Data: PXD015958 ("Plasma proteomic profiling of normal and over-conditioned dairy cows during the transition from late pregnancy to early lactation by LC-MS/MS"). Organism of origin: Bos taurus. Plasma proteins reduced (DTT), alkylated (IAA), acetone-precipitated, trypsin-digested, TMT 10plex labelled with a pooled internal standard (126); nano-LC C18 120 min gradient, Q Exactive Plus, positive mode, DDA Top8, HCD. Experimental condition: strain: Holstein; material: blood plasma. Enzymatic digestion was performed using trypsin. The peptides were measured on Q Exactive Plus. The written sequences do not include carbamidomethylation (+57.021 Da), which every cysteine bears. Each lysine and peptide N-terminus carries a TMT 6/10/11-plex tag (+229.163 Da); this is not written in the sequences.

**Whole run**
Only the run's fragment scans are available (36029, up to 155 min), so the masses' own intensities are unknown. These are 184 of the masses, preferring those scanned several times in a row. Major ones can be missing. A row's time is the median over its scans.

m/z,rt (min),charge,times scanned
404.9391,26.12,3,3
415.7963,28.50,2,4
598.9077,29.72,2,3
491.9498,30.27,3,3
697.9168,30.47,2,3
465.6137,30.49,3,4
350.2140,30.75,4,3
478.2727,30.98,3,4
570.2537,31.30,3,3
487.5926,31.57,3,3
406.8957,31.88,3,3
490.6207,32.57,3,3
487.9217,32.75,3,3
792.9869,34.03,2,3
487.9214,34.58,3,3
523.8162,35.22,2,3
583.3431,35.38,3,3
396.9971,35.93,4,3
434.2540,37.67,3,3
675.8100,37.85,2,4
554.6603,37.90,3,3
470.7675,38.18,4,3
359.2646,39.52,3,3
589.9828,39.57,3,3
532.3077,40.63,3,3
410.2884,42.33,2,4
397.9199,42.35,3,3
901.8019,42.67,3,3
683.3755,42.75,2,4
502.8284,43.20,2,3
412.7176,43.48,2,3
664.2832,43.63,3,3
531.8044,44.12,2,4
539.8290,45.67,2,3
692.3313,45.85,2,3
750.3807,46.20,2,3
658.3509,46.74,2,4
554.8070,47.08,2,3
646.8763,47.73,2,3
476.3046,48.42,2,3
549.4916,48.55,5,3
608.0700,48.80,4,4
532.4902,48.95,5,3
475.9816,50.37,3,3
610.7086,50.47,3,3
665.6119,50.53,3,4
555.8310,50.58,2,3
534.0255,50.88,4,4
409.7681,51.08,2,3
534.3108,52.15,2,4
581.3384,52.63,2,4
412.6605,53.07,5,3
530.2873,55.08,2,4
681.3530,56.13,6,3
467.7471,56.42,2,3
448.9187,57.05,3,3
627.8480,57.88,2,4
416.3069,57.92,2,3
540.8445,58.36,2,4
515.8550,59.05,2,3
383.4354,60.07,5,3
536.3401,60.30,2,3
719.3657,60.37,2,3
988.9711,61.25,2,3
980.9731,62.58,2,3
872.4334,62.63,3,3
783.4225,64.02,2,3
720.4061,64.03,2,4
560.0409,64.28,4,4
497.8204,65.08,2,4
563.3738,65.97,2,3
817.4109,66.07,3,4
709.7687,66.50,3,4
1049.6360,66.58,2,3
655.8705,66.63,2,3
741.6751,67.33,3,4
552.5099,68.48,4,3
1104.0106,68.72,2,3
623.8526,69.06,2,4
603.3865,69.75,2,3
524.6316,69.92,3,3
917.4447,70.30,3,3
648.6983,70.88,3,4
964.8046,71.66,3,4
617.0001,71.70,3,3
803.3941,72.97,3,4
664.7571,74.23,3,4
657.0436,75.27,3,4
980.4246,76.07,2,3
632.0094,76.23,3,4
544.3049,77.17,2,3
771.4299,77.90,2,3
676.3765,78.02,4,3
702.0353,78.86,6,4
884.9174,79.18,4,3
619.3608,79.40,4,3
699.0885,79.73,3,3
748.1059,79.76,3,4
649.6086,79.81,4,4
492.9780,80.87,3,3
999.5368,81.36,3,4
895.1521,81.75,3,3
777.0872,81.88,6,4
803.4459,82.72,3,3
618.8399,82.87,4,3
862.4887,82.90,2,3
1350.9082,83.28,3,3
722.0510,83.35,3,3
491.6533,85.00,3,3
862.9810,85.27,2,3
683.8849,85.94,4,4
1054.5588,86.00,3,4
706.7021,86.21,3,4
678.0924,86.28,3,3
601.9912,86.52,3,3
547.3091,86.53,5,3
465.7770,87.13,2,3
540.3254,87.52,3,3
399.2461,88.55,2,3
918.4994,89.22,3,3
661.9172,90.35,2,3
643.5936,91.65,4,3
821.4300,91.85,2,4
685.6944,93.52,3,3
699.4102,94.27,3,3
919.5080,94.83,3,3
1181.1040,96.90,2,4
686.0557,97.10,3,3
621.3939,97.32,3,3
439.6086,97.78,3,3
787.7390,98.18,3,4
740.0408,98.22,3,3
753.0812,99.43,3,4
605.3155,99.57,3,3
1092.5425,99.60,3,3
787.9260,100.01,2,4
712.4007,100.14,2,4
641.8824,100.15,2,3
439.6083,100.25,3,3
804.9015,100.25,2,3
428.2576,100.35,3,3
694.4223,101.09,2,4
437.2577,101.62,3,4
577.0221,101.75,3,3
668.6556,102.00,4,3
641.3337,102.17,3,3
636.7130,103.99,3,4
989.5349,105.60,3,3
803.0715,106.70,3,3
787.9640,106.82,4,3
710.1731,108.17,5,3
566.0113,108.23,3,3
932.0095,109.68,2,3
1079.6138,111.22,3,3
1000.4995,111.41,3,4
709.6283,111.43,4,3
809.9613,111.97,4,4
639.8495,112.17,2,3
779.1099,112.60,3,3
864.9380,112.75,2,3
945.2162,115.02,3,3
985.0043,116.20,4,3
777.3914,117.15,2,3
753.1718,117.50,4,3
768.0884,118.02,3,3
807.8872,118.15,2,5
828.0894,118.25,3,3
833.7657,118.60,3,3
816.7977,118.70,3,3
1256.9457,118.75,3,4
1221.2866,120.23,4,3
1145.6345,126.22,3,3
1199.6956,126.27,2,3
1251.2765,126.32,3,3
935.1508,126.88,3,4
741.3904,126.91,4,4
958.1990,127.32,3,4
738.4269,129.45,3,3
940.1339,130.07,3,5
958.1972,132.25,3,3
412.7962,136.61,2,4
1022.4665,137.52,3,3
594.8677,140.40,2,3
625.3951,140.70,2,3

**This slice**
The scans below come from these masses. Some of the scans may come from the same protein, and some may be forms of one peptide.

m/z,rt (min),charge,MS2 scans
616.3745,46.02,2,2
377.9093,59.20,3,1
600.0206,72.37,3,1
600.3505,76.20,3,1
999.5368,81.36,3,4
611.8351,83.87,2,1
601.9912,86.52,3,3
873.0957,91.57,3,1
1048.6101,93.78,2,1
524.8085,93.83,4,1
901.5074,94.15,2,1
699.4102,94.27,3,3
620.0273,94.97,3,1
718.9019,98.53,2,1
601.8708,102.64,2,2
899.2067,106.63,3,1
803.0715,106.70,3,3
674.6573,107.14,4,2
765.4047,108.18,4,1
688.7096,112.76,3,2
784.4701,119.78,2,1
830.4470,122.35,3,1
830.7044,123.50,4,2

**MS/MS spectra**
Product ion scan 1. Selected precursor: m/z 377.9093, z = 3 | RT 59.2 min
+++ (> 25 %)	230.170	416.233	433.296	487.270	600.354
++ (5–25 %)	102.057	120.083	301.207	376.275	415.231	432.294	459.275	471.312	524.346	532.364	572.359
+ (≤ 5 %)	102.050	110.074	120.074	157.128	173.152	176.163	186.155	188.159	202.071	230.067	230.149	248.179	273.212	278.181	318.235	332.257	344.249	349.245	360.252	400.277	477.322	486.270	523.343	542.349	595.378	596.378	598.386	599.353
Explained peaks:
mz,ion
376.275,y1
433.296,y2
532.364,y3
301.207,b1
416.233,b2
487.270,b3
600.354,b4
273.212,a1
459.275,a3
572.359,a4
230.170,tag ion
ID: ADALVGK (99%)

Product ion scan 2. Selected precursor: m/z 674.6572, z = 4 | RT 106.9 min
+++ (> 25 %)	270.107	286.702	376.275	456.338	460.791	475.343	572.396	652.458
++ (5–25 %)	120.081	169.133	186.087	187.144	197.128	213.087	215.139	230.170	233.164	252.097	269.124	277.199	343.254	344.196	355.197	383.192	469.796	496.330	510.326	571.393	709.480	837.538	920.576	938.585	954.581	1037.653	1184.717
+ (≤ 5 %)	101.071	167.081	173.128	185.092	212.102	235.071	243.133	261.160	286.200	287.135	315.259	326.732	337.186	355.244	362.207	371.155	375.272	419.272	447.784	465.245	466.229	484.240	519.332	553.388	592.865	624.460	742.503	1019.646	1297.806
Explained peaks:
mz,ion
376.275,y1
475.343,y2
572.396,y3
286.702,y3²⁺
742.503,y5
954.581,y7
343.254,b1
456.338,b2
553.388,b3
652.458,b4
709.480,b5
837.538,b6
938.585,b7
1037.653,b8
1184.717,b9
1297.806,b10
920.576,b7-H2O
1019.646,b8-H2O
315.259,a1
624.460,a4
169.133,int(PV-CO)
185.092,int(PD-CO)
186.087,int(GQ)
187.144,int(IT-CO)
197.128,int(PV)
213.087,int(PD)
215.139,int(IT)
233.164,int(FI-CO)
243.133,int(IE)
261.160,int(FI)
269.124,int(GQT-H2O)
270.107,int(PDG)
287.135,int(GQT)
344.196,int(FIT-H2O)
362.207,int(FIT)
371.155,int(TPDG)
383.192,int(PDGI)
101.071,Imm-Q
120.081,Imm-F
230.170,tag ion
ID: LLPVGQTVFITIETPDGIPVK (99%)

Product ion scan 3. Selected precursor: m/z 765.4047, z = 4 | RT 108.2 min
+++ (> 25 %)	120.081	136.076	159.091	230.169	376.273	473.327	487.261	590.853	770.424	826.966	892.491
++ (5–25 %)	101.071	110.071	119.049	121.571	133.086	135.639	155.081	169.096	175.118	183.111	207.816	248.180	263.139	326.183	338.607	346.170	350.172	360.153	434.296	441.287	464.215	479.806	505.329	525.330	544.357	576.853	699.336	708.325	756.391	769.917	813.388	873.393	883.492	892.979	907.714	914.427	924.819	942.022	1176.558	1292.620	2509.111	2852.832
Explained peaks:
mz,ion
175.118,y1
487.261,y5
699.336,y7
350.172,y7²⁺
813.388,y8
914.427,y9
1176.558,y11
441.287,b3²⁺
525.330,b5²⁺
590.853,b6²⁺
770.424,b9²⁺
826.966,b10²⁺
892.491,b11²⁺
942.022,b12²⁺
326.183,y3-NH3
883.492,b11-H2O²⁺
169.096,int(PA)
263.139,int(VY)
360.153,int(PFD)
505.329,int(FK)
120.081,Imm-F
136.076,Imm-Y
230.169,tag ion
ID: FFKPAMPFDLMVYVTNPDGSPAR (99%)

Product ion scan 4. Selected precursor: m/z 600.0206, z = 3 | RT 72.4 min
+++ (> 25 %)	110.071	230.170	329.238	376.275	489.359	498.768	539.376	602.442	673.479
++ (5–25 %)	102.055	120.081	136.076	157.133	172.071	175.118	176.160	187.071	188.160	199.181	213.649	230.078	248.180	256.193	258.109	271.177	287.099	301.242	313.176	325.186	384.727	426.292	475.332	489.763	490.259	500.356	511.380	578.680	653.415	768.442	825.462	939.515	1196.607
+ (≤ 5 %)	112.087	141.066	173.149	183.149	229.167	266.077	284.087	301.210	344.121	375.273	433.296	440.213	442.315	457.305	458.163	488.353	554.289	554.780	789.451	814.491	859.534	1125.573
Explained peaks:
mz,ion
376.275,y1
489.359,y2
602.442,y3
673.479,y4
859.534,y6
329.238,b1
426.292,b2
539.376,b3
653.415,b4
768.442,b5
825.462,b6
939.515,b7
1125.573,b9
1196.607,b10
301.242,a1
511.380,a3
172.071,int(GN)
187.071,int(GE)
230.078,int(ND)
258.109,int(GEA)
287.099,int(NDG)
325.186,int(PIN)
344.121,int(DGNG)
440.213,int(PIND)
102.055,Imm-E
230.170,tag ion
ID: VPINDGNGEAILK (99%)

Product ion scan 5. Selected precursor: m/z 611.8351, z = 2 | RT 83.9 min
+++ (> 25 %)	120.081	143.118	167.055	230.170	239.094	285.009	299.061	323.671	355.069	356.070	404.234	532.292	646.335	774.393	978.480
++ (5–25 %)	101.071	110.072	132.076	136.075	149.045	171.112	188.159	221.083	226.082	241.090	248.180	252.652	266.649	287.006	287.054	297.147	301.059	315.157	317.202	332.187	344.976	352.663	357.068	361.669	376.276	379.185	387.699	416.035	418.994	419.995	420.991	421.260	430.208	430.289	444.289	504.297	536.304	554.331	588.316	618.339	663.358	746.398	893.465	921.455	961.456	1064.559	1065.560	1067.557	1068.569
Explained peaks:
mz,ion
317.202,b1
404.234,b2
532.292,b3
646.335,b4
774.393,b5
921.455,b6
978.480,b7
961.456,b7-NH3
504.297,a3
618.339,a4
746.398,a5
893.465,a6
101.071,Imm-Q
120.081,Imm-F
230.170,tag ion
ID: SSQNQFGIL (99%)

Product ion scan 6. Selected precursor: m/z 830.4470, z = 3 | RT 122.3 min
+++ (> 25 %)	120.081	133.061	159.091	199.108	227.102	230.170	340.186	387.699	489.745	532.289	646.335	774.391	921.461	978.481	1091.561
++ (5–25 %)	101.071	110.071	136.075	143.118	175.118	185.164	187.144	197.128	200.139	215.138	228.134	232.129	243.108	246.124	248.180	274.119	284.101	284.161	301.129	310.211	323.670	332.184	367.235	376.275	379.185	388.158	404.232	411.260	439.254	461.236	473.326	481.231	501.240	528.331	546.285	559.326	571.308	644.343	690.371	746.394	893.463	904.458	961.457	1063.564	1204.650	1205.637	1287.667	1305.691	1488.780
Relative to scan 5, the neutral mass is about 1266.66 Da heavier. Recurring here: scan 5's b2, b3, b4, b5, b6 and b7.
Explained peaks:
mz,ion
133.061,y1
232.129,y2
571.308,y5
404.232,b2
532.289,b3
646.335,b4
774.391,b5
921.461,b6
978.481,b7
1091.561,b8
1204.650,b9
1305.691,b10
961.457,b7-NH3
1488.780,b12-NH3
746.394,a5
893.463,a6
1063.564,a8
187.144,int(LT-CO)
197.128,int(LT-H2O)
199.108,int(PE-CO)
200.139,int(NI-CO)
215.138,int(LT)
227.102,int(PE)
228.134,int(NI)
243.108,int(QN)
246.124,int(SW-CO)
274.119,int(SW)
301.129,int(WN)
340.186,int(IPE)
388.158,int(SWN)
439.254,int(PELV)
101.071,Imm-Q
120.081,Imm-F
159.091,Imm-W
230.170,tag ion
ID: SSQNQFGILTLSWNIPELVN (99%)

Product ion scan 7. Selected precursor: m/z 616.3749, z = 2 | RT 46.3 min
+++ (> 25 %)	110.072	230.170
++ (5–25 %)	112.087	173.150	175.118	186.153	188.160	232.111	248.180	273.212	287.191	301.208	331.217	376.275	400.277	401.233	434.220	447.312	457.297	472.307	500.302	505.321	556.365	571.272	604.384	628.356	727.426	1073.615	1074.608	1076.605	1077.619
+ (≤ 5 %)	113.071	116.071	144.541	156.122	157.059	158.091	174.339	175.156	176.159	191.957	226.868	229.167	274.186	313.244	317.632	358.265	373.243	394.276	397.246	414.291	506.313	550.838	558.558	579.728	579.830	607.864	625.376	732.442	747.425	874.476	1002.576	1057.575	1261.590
Explained peaks:
mz,ion
376.275,y1
505.321,y2
604.384,y3
732.442,y4
287.191,b1
401.233,b2
500.302,b3
628.356,b4
727.426,b5
358.265,y1-H2O
373.243,a2
472.307,a3
607.864,parent-NH3²⁺
230.170,tag ion
ID: GNVQVEK (99%)

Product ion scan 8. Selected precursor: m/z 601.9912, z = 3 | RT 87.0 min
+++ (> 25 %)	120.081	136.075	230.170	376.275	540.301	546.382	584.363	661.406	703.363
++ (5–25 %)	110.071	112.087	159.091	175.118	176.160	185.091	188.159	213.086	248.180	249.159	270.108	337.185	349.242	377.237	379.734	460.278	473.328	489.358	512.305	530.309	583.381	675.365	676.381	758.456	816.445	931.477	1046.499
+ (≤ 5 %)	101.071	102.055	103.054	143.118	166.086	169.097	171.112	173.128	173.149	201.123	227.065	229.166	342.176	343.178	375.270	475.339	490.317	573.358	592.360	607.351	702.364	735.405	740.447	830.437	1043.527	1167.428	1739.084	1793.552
Explained peaks:
mz,ion
376.275,y1
489.358,y2
546.382,y3
661.406,y4
758.456,y5
379.734,y5²⁺
377.237,b1
540.301,b2
703.363,b3
816.445,b4
931.477,b5
1046.499,b6
740.447,y5-H2O
349.242,a1
512.305,a2
675.365,a3
143.118,int(GL-CO)
171.112,int(GL)
185.091,int(DP-CO)
213.086,int(DP)
270.108,int(PDG)
120.081,Imm-F
136.075,Imm-Y
230.170,tag ion
ID: FYYIDDPDGLK (99%)

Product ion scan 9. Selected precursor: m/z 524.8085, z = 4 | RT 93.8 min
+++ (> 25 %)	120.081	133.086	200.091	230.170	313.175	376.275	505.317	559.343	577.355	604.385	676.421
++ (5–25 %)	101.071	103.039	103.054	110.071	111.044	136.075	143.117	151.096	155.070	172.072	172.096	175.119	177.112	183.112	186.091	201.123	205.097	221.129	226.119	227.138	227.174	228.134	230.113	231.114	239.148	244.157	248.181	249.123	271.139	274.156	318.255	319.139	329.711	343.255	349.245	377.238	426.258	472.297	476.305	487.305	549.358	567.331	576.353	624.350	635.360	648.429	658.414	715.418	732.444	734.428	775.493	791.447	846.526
Compared with scan 7, this peptide measures about 864.47 Da heavier. Recurring here: scan 7's y1, y2, y3 and y4.
Explained peaks:
mz,ion
376.275,y1
505.317,y2
604.385,y3
732.444,y4
377.238,b1
476.305,b2
577.355,b3
676.421,b4
775.493,b5
846.526,b6
487.305,y2-H2O
244.157,y2-H2O²⁺
715.418,y4-NH3
559.343,b3-H2O
658.414,b4-H2O
349.245,a1
549.358,a3
648.429,a4
172.072,int(GN)
183.112,int(VT-H2O)
201.123,int(VT)
205.097,int(FG)
221.129,int(TF-CO)
228.134,int(VQ)
231.114,int(TF-H2O)
249.123,int(TF)
271.139,int(GNV)
319.139,int(FGN)
101.071,Imm-Q
120.081,Imm-F
230.170,tag ion
ID: FVTVVATFGNVQVEK (99%)

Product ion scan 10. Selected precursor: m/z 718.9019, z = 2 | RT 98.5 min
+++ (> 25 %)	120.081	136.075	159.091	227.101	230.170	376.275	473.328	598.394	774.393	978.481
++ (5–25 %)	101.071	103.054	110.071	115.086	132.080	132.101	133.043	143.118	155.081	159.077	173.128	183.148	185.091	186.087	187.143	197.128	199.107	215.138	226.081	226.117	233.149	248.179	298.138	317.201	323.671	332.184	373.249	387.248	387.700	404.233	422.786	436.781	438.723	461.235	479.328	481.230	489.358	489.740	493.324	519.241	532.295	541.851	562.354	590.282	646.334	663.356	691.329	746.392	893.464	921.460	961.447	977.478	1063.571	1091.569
Compared with scan 5, this peptide measures about 214.13 Da heavier. Recurring here: that scan's b1, b2, b3, b4, b5, b6 and b7.
Explained peaks:
mz,ion
132.101,y1
233.149,y2
317.201,b1
404.233,b2
532.295,b3
646.334,b4
774.393,b5
921.460,b6
978.481,b7
1091.569,b8
215.138,y2-H2O
961.447,b7-NH3
746.392,a5
893.464,a6
1063.571,a8
101.071,Imm-Q
120.081,Imm-F
230.170,tag ion
ID: SSQNQFGILTL (99%)

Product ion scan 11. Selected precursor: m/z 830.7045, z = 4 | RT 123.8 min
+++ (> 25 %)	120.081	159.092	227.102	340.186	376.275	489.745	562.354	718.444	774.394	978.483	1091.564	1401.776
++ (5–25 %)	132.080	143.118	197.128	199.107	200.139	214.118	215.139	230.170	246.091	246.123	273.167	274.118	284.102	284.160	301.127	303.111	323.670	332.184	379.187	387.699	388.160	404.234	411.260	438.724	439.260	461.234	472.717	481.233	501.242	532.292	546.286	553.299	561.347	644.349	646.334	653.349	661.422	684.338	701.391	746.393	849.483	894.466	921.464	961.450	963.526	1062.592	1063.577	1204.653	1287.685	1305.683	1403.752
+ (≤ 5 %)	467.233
Relative to scan 6, this peptide measures about 830.47 Da heavier. The peaks in common include that scan's b2, b3, b4, b5, b6, b7, b8 and b9. Moved by the same mass: scan 6's y1 to 963.526 (y6 here), y2 to 1062.592 (y7 here), y5 to 1401.776 (y10 here).
Explained peaks:
mz,ion
376.275,y1
562.354,y2
661.422,y3
718.444,y4
849.483,y5
963.526,y6
1062.592,y7
1401.776,y10
701.391,y10²⁺
404.234,b2
532.292,b3
646.334,b4
774.394,b5
921.464,b6
978.483,b7
1091.564,b8
1204.653,b9
273.167,y2-NH3²⁺
644.349,y9-NH3²⁺
961.450,b7-NH3
1287.685,b10-H2O
746.393,a5
1063.577,a8
197.128,int(LT-H2O)
199.107,int(PE-CO)
214.118,int(VN)
215.139,int(LT)
227.102,int(PE)
246.091,int(NM)
246.123,int(SW-CO)
274.118,int(SW)
301.127,int(WN)
303.111,int(NMG)
340.186,int(IPE)
388.160,int(SWN)
501.242,int(LSWN)
553.299,int(PELVN)
684.338,int(PELVNM)
120.081,Imm-F
159.092,Imm-W
230.170,tag ion
ID: SSQNQFGILTLSWNIPELVNMGVWK (99%)

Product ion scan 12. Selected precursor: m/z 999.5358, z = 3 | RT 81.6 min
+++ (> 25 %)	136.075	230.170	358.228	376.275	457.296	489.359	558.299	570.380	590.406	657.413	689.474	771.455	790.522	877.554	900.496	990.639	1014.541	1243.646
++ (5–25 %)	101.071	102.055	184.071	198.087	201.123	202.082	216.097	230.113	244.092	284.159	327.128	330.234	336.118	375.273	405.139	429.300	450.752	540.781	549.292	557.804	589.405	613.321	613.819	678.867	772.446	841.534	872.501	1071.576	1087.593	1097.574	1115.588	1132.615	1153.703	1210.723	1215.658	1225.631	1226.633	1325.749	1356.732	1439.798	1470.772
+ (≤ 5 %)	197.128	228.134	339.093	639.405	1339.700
Explained peaks:
mz,ion
376.275,y1
489.359,y2
590.406,y3
689.474,y4
790.522,y5
877.554,y6
990.639,y7
1153.703,y8
1210.723,y9
1325.749,y10
1439.798,y11
358.228,b1
457.296,b2
570.380,b3
657.413,b4
771.455,b5
900.496,b6
1014.541,b7
1115.588,b8
1243.646,b9
1356.732,b10
1470.772,b11
639.405,b4-H2O
1097.574,b8-H2O
1225.631,b9-H2O
1339.700,b10-NH3
330.234,a1
429.300,a2
872.501,a6
1087.593,a8
1215.658,a9
184.071,int(SN-H2O)
198.087,int(NT-H2O)
201.123,int(LS)
202.082,int(SN)
216.097,int(NT)
228.134,int(LN)
230.113,int(TQ)
244.092,int(NE)
336.118,int(N(deam)GY)
101.071,Imm-Q
102.055,Imm-E
136.075,Imm-Y
230.170,tag ion
1226.633,b9-H2O+i
ID: QVLSNENTQLNSNN(deam)GYLSTVTIK (95%)

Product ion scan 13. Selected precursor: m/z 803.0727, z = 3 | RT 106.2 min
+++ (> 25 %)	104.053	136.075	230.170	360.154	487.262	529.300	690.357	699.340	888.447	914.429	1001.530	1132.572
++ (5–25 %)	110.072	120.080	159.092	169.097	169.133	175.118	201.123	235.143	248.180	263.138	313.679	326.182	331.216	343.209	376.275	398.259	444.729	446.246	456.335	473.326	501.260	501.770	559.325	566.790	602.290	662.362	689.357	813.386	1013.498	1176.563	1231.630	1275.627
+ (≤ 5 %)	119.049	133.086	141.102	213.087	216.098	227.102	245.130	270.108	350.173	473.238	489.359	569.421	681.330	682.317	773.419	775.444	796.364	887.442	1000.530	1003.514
Compared with scan 3, this peptide measures about 651.39 Da lighter. Shared peaks include scan 3's y1, y5, y7, y7²⁺, y8, y9 and y11.
Explained peaks:
mz,ion
175.118,y1
343.209,y3
487.262,y5
602.290,y6
699.340,y7
350.173,y7²⁺
813.386,y8
914.429,y9
1013.498,y10
1176.563,y11
1275.627,y12
398.259,b2
529.300,b3
773.419,b5
888.447,b6
1001.530,b7
1132.572,b8
1231.630,b9
326.182,y3-NH3
681.330,y7-H2O
682.317,y7-NH3
796.364,y8-NH3
141.102,int(PA-CO)
169.097,int(PA)
201.123,int(VT)
213.087,int(PD)
216.098,int(TN)
235.143,int(VY-CO)
245.130,int(PF)
263.138,int(VY)
270.108,int(PDG)
360.154,int(PFD)
473.238,int(PFDL)
104.053,Imm-M
120.080,Imm-F
136.075,Imm-Y
230.170,tag ion
ID: PAMPFDLMVYVTNPDGSPAR (99%)

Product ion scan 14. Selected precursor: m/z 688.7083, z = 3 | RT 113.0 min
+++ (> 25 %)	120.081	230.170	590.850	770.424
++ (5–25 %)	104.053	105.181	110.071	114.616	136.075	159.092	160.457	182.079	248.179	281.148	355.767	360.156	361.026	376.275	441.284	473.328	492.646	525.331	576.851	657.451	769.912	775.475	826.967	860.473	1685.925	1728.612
Against scan 3, this peptide measures about 994.49 Da lighter. Shared peaks include scan 3's b3²⁺, b5²⁺, b6²⁺, b9²⁺ and b10²⁺.
Explained peaks:
mz,ion
182.079,y1
281.148,y2
441.284,b3²⁺
525.331,b5²⁺
590.850,b6²⁺
770.424,b9²⁺
826.967,b10²⁺
360.156,int(PFD)
104.053,Imm-M
120.081,Imm-F
136.075,Imm-Y
230.170,tag ion
ID: FFKPAMPFDLMVY (99%)

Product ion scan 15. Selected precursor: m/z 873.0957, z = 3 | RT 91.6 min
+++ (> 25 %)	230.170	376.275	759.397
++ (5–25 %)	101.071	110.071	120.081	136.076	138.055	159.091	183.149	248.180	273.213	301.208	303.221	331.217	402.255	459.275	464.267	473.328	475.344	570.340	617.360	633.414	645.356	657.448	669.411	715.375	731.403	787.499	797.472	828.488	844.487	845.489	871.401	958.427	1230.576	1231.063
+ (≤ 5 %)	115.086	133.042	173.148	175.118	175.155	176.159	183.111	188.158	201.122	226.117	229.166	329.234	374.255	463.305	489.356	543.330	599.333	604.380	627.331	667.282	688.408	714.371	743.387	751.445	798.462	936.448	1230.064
Explained peaks:
mz,ion
376.275,y1
475.344,y2
604.380,y3
751.445,y4
301.208,b1
464.267,b2
627.331,b3
871.401,b5
958.427,b6
273.213,a1
599.333,a3
101.071,Imm-Q
120.081,Imm-F
136.076,Imm-Y
230.170,tag ion
ID: AYYEDSPQQVFSAEFEVK and a sodium ion in place of a proton (+21.982 Da), position not fixed by the fragments (75%); else another sequence or form (25%)

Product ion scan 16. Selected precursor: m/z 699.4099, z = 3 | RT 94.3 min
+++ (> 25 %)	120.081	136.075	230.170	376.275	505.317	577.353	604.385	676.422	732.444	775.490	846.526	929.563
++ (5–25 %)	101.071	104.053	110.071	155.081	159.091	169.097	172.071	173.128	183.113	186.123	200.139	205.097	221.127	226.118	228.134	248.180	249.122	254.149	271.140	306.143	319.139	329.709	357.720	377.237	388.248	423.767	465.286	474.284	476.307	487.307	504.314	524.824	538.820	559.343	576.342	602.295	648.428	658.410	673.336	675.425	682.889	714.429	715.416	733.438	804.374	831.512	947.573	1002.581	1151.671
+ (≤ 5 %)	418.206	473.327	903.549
The same neutral mass as scan 9, in a different charge state and at about the same time. Recurring here: that scan's b3, b4, b5, b6, y1, y2, y3 and y4.
Explained peaks:
mz,ion
376.275,y1
505.317,y2
604.385,y3
732.444,y4
831.512,y5
1002.581,y7
377.237,b1
476.307,b2
577.353,b3
676.422,b4
775.490,b5
846.526,b6
947.573,b7
1151.671,b9
487.307,y2-H2O
714.429,y4-H2O
715.416,y4-NH3
357.720,y4-H2O²⁺
559.343,b3-H2O
658.410,b4-H2O
929.563,b7-H2O
648.428,a4
172.071,int(GN)
200.139,int(VQ-CO)
205.097,int(FG)
221.127,int(TF-CO)
228.134,int(VQ)
249.122,int(TF)
271.140,int(GNV)
306.143,int(TFG)
319.139,int(FGN)
418.206,int(FGNV)
101.071,Imm-Q
120.081,Imm-F
230.170,tag ion
ID: FVTVVATFGNVQVEK (99%)

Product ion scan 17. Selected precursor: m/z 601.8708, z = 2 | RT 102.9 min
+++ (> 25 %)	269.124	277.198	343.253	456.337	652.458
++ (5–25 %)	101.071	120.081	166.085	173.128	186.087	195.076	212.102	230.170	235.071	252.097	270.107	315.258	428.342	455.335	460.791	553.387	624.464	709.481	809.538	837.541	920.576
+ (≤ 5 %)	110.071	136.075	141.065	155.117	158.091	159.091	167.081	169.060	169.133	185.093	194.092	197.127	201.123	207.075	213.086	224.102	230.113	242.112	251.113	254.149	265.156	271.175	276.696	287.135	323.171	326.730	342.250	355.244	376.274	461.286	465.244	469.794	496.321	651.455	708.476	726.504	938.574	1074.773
Compared with scan 2, the neutral mass is about 1492.87 Da lighter. The peaks in common include that scan's b1, b2, b3, b4, b5, b6 and b7.
Explained peaks:
mz,ion
166.085,y1
265.156,y2
343.253,b1
456.337,b2
553.387,b3
652.458,b4
709.481,b5
837.541,b6
938.574,b7
920.576,b7-H2O
315.258,a1
428.342,a2
624.464,a4
809.538,a6
158.091,int(GQ-CO)
169.133,int(PV-CO)
173.128,int(TV-CO)
186.087,int(GQ)
197.127,int(PV)
201.123,int(TV)
212.102,int(QT-H2O)
230.113,int(QT)
254.149,int(PVG)
269.124,int(GQT-H2O)
287.135,int(GQT)
101.071,Imm-Q
120.081,Imm-F
230.170,tag ion
ID: LLPVGQTVF (99%)

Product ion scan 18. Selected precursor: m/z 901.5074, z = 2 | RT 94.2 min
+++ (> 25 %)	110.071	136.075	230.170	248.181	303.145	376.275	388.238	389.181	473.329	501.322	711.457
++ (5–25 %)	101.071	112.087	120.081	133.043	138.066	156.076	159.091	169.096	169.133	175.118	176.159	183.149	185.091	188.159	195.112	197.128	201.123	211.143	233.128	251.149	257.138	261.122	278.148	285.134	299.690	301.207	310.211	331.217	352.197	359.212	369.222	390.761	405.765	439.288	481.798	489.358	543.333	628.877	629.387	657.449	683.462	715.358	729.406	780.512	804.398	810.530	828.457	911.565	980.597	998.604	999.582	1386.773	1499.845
Explained peaks:
mz,ion
303.145,y2
804.398,y6
331.217,b1
388.238,b2
501.322,b3
711.457,b5
810.530,b6
911.565,b7
998.604,b8
1386.773,b11
1499.845,b12
285.134,y2-H2O
980.597,b8-H2O
473.329,a3
683.462,a5
183.149,int(IP-CO)
185.091,int(SP)
201.123,int(VT)
211.143,int(IP)
233.128,int(PY-CO)
251.149,int(IH)
261.122,int(PY)
310.211,int(PIV)
389.181,int(PYQ)
101.071,Imm-Q
110.071,Imm-H
120.081,Imm-F
136.075,Imm-Y
230.170,tag ion
ID: TGIPIVTSPYQIHF (99%)

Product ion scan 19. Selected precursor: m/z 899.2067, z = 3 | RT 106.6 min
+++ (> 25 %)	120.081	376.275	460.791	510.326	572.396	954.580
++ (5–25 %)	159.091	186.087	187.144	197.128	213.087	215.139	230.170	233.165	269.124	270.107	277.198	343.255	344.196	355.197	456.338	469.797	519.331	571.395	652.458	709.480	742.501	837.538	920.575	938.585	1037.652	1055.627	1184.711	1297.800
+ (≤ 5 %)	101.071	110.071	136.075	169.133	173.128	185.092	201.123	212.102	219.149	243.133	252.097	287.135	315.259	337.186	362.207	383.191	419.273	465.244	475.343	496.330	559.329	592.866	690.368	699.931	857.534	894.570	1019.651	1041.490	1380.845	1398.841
Same neutral mass as scan 2, in a different charge state and at about the same time. The peaks in common include scan 2's b8, b9, b10, y1, y2, y3, y5 and y7.
Explained peaks:
mz,ion
376.275,y1
475.343,y2
572.396,y3
742.501,y5
857.534,y6
954.580,y7
1055.627,y8
343.255,b1
456.338,b2
652.458,b4
709.480,b5
837.538,b6
938.585,b7
1037.652,b8
1184.711,b9
1297.800,b10
1398.841,b11
920.575,b7-H2O
1019.651,b8-H2O
1380.845,b11-H2O
315.259,a1
169.133,int(PV-CO)
173.128,int(TV-CO)
185.092,int(PD-CO)
186.087,int(GQ)
187.144,int(IT-CO)
197.128,int(PV)
201.123,int(TV)
213.087,int(PD)
215.139,int(IT)
243.133,int(IE)
269.124,int(GQT-H2O)
270.107,int(PDG)
287.135,int(GQT)
344.196,int(FIT-H2O)
362.207,int(FIT)
383.191,int(PDGI)
101.071,Imm-Q
120.081,Imm-F
230.170,tag ion
ID: LLPVGQTVFITIETPDGIPVK (99%)

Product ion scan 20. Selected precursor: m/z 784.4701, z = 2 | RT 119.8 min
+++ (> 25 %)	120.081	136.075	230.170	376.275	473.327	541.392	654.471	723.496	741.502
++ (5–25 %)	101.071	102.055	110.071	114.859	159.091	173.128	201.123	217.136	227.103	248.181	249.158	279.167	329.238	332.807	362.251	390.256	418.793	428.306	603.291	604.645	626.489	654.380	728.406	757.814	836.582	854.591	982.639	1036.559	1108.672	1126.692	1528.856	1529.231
Explained peaks:
mz,ion
279.167,y2
329.238,b1
428.306,b2
541.392,b3
654.471,b4
741.502,b5
854.591,b6
982.639,b7
1126.692,b9
723.496,b5-H2O
836.582,b6-H2O
1108.672,b9-H2O
173.128,int(IS-CO)
201.123,int(IS)
101.071,Imm-Q
120.081,Imm-F
136.075,Imm-Y
230.170,tag ion
ID: VVLISLQSGYLF (99%)

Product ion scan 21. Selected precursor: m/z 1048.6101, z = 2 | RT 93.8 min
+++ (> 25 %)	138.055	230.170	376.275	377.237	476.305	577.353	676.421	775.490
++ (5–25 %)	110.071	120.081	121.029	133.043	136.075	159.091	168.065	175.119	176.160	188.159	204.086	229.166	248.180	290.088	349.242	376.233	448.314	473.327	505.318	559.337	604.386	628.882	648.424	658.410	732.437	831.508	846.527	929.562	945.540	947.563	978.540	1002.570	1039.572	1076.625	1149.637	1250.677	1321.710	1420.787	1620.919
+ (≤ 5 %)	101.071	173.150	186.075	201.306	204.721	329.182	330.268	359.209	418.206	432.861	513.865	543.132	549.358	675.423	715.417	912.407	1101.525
Same neutral mass as scan 9, at another charge and at about the same time. Recurring here: scan 9's b3, b4, b5, b6, y1, y2, y3 and y4.
Explained peaks:
mz,ion
376.275,y1
505.318,y2
604.386,y3
732.437,y4
831.508,y5
945.540,y6
1002.570,y7
1149.637,y8
1250.677,y9
1321.710,y10
1420.787,y11
1620.919,y13
377.237,b1
476.305,b2
577.353,b3
676.421,b4
775.490,b5
846.527,b6
947.563,b7
715.417,y4-NH3
559.337,b3-H2O
658.410,b4-H2O
929.562,b7-H2O
1076.625,b8-H2O
349.242,a1
448.314,a2
549.358,a3
648.424,a4
418.206,int(FGNV)
101.071,Imm-Q
120.081,Imm-F
230.170,tag ion
ID: FVTVVATFGNVQVEK (99%)

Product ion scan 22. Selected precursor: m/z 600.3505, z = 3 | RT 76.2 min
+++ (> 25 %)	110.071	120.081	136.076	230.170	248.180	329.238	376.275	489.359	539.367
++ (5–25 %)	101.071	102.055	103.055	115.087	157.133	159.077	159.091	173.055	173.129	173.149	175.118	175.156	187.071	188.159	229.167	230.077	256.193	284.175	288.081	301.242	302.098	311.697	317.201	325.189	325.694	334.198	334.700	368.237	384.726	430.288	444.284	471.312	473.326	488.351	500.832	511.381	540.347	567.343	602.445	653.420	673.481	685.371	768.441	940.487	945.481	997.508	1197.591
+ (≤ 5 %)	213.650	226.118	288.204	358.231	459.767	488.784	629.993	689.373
Relative to scan 4, this peptide measures about 0.99 Da heavier. Recurring here: that scan's b1, b3, b4, b5, y1, y2, y3 and y4. Shifted by that mass: that scan's b7 to 940.487, b10 to 1197.591.
Explained peaks:
mz,ion
376.275,y1
489.359,y2
602.445,y3
673.481,y4
329.238,b1
539.367,b3
653.420,b4
768.441,b5
940.487,b7
997.508,b8
1197.591,b10
301.242,a1
511.381,a3
230.077,int(GN(deam)G)
288.081,int(DGN(deam))
302.098,int(N(deam)GE)
102.055,Imm-E
230.170,tag ion
ID: VPINDGN(deam)GEAILK (98%)

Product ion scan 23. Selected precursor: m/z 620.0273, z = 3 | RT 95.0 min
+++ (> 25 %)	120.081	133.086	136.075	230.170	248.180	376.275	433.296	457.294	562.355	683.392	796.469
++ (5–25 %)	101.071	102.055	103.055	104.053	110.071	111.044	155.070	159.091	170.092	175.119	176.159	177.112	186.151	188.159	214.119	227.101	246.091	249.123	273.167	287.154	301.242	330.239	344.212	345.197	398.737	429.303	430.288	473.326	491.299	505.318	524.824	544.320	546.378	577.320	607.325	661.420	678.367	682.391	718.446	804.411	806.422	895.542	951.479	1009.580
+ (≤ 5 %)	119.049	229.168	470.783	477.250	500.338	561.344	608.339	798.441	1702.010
Relative to scan 11, this peptide measures about 1461.73 Da lighter. The peaks in common include scan 11's y1, y2, y3 and y4.
Explained peaks:
mz,ion
376.275,y1
562.355,y2
661.420,y3
718.446,y4
344.212,b1
457.294,b2
683.392,b4
796.469,b5
895.542,b6
1009.580,b7
273.167,y2-NH3²⁺
429.303,a2
102.055,Imm-E
104.053,Imm-M
159.091,Imm-W
230.170,tag ion
ID: NIPELVNMGVWK (99%)

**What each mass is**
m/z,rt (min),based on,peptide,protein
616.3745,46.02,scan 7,GNVQVEK,C3
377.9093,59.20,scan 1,ADALVGK,C3
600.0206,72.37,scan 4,VPINDGNGEAILK,C3
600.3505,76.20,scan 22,VPINDGN(deam)GEAILK,C3
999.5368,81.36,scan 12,QVLSNENTQLNSNN(deam)GYLSTVTIK,C3
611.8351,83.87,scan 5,SSQNQFGIL,C3
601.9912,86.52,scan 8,FYYIDDPDGLK,C3
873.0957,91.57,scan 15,AYYEDSPQQVFSAEFEVK + a sodium ion in place of a proton (+21.982 Da) (site open) (uncertain),"C3, if the peptide is right"
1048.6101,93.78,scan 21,FVTVVATFGNVQVEK,C3
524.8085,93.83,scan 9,FVTVVATFGNVQVEK,C3
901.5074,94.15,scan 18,TGIPIVTSPYQIHF,C3
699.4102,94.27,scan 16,FVTVVATFGNVQVEK,C3
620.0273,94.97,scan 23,NIPELVNMGVWK,C3
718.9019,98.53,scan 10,SSQNQFGILTL,C3
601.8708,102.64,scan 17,LLPVGQTVF,C3
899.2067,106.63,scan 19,LLPVGQTVFITIETPDGIPVK,C3
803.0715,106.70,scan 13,PAMPFDLMVYVTNPDGSPAR,C3
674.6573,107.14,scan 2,LLPVGQTVFITIETPDGIPVK,C3
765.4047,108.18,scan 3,FFKPAMPFDLMVYVTNPDGSPAR,C3
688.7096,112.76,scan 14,FFKPAMPFDLMVY,C3
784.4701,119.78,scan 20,VVLISLQSGYLF,C3
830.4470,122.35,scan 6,SSQNQFGILTLSWNIPELVN,C3
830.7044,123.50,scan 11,SSQNQFGILTLSWNIPELVNMGVWK,C3

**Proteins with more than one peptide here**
- Scans 1, 2, 3, 4, 5, 6, 7, 8, 9, 10, 11, 12, 13, 14, 16, 17, 18, 19, 20, 21, 22 and 23: 18 peptides of Complement C3 (C3, Q2UVX4). These scans cover residues 67-89, 104-130, 155-175, 180-204, 241-251, 290-302, 315-321, 343-356 and 362-384 of its 1661 residues. Scan 15 may belong here too.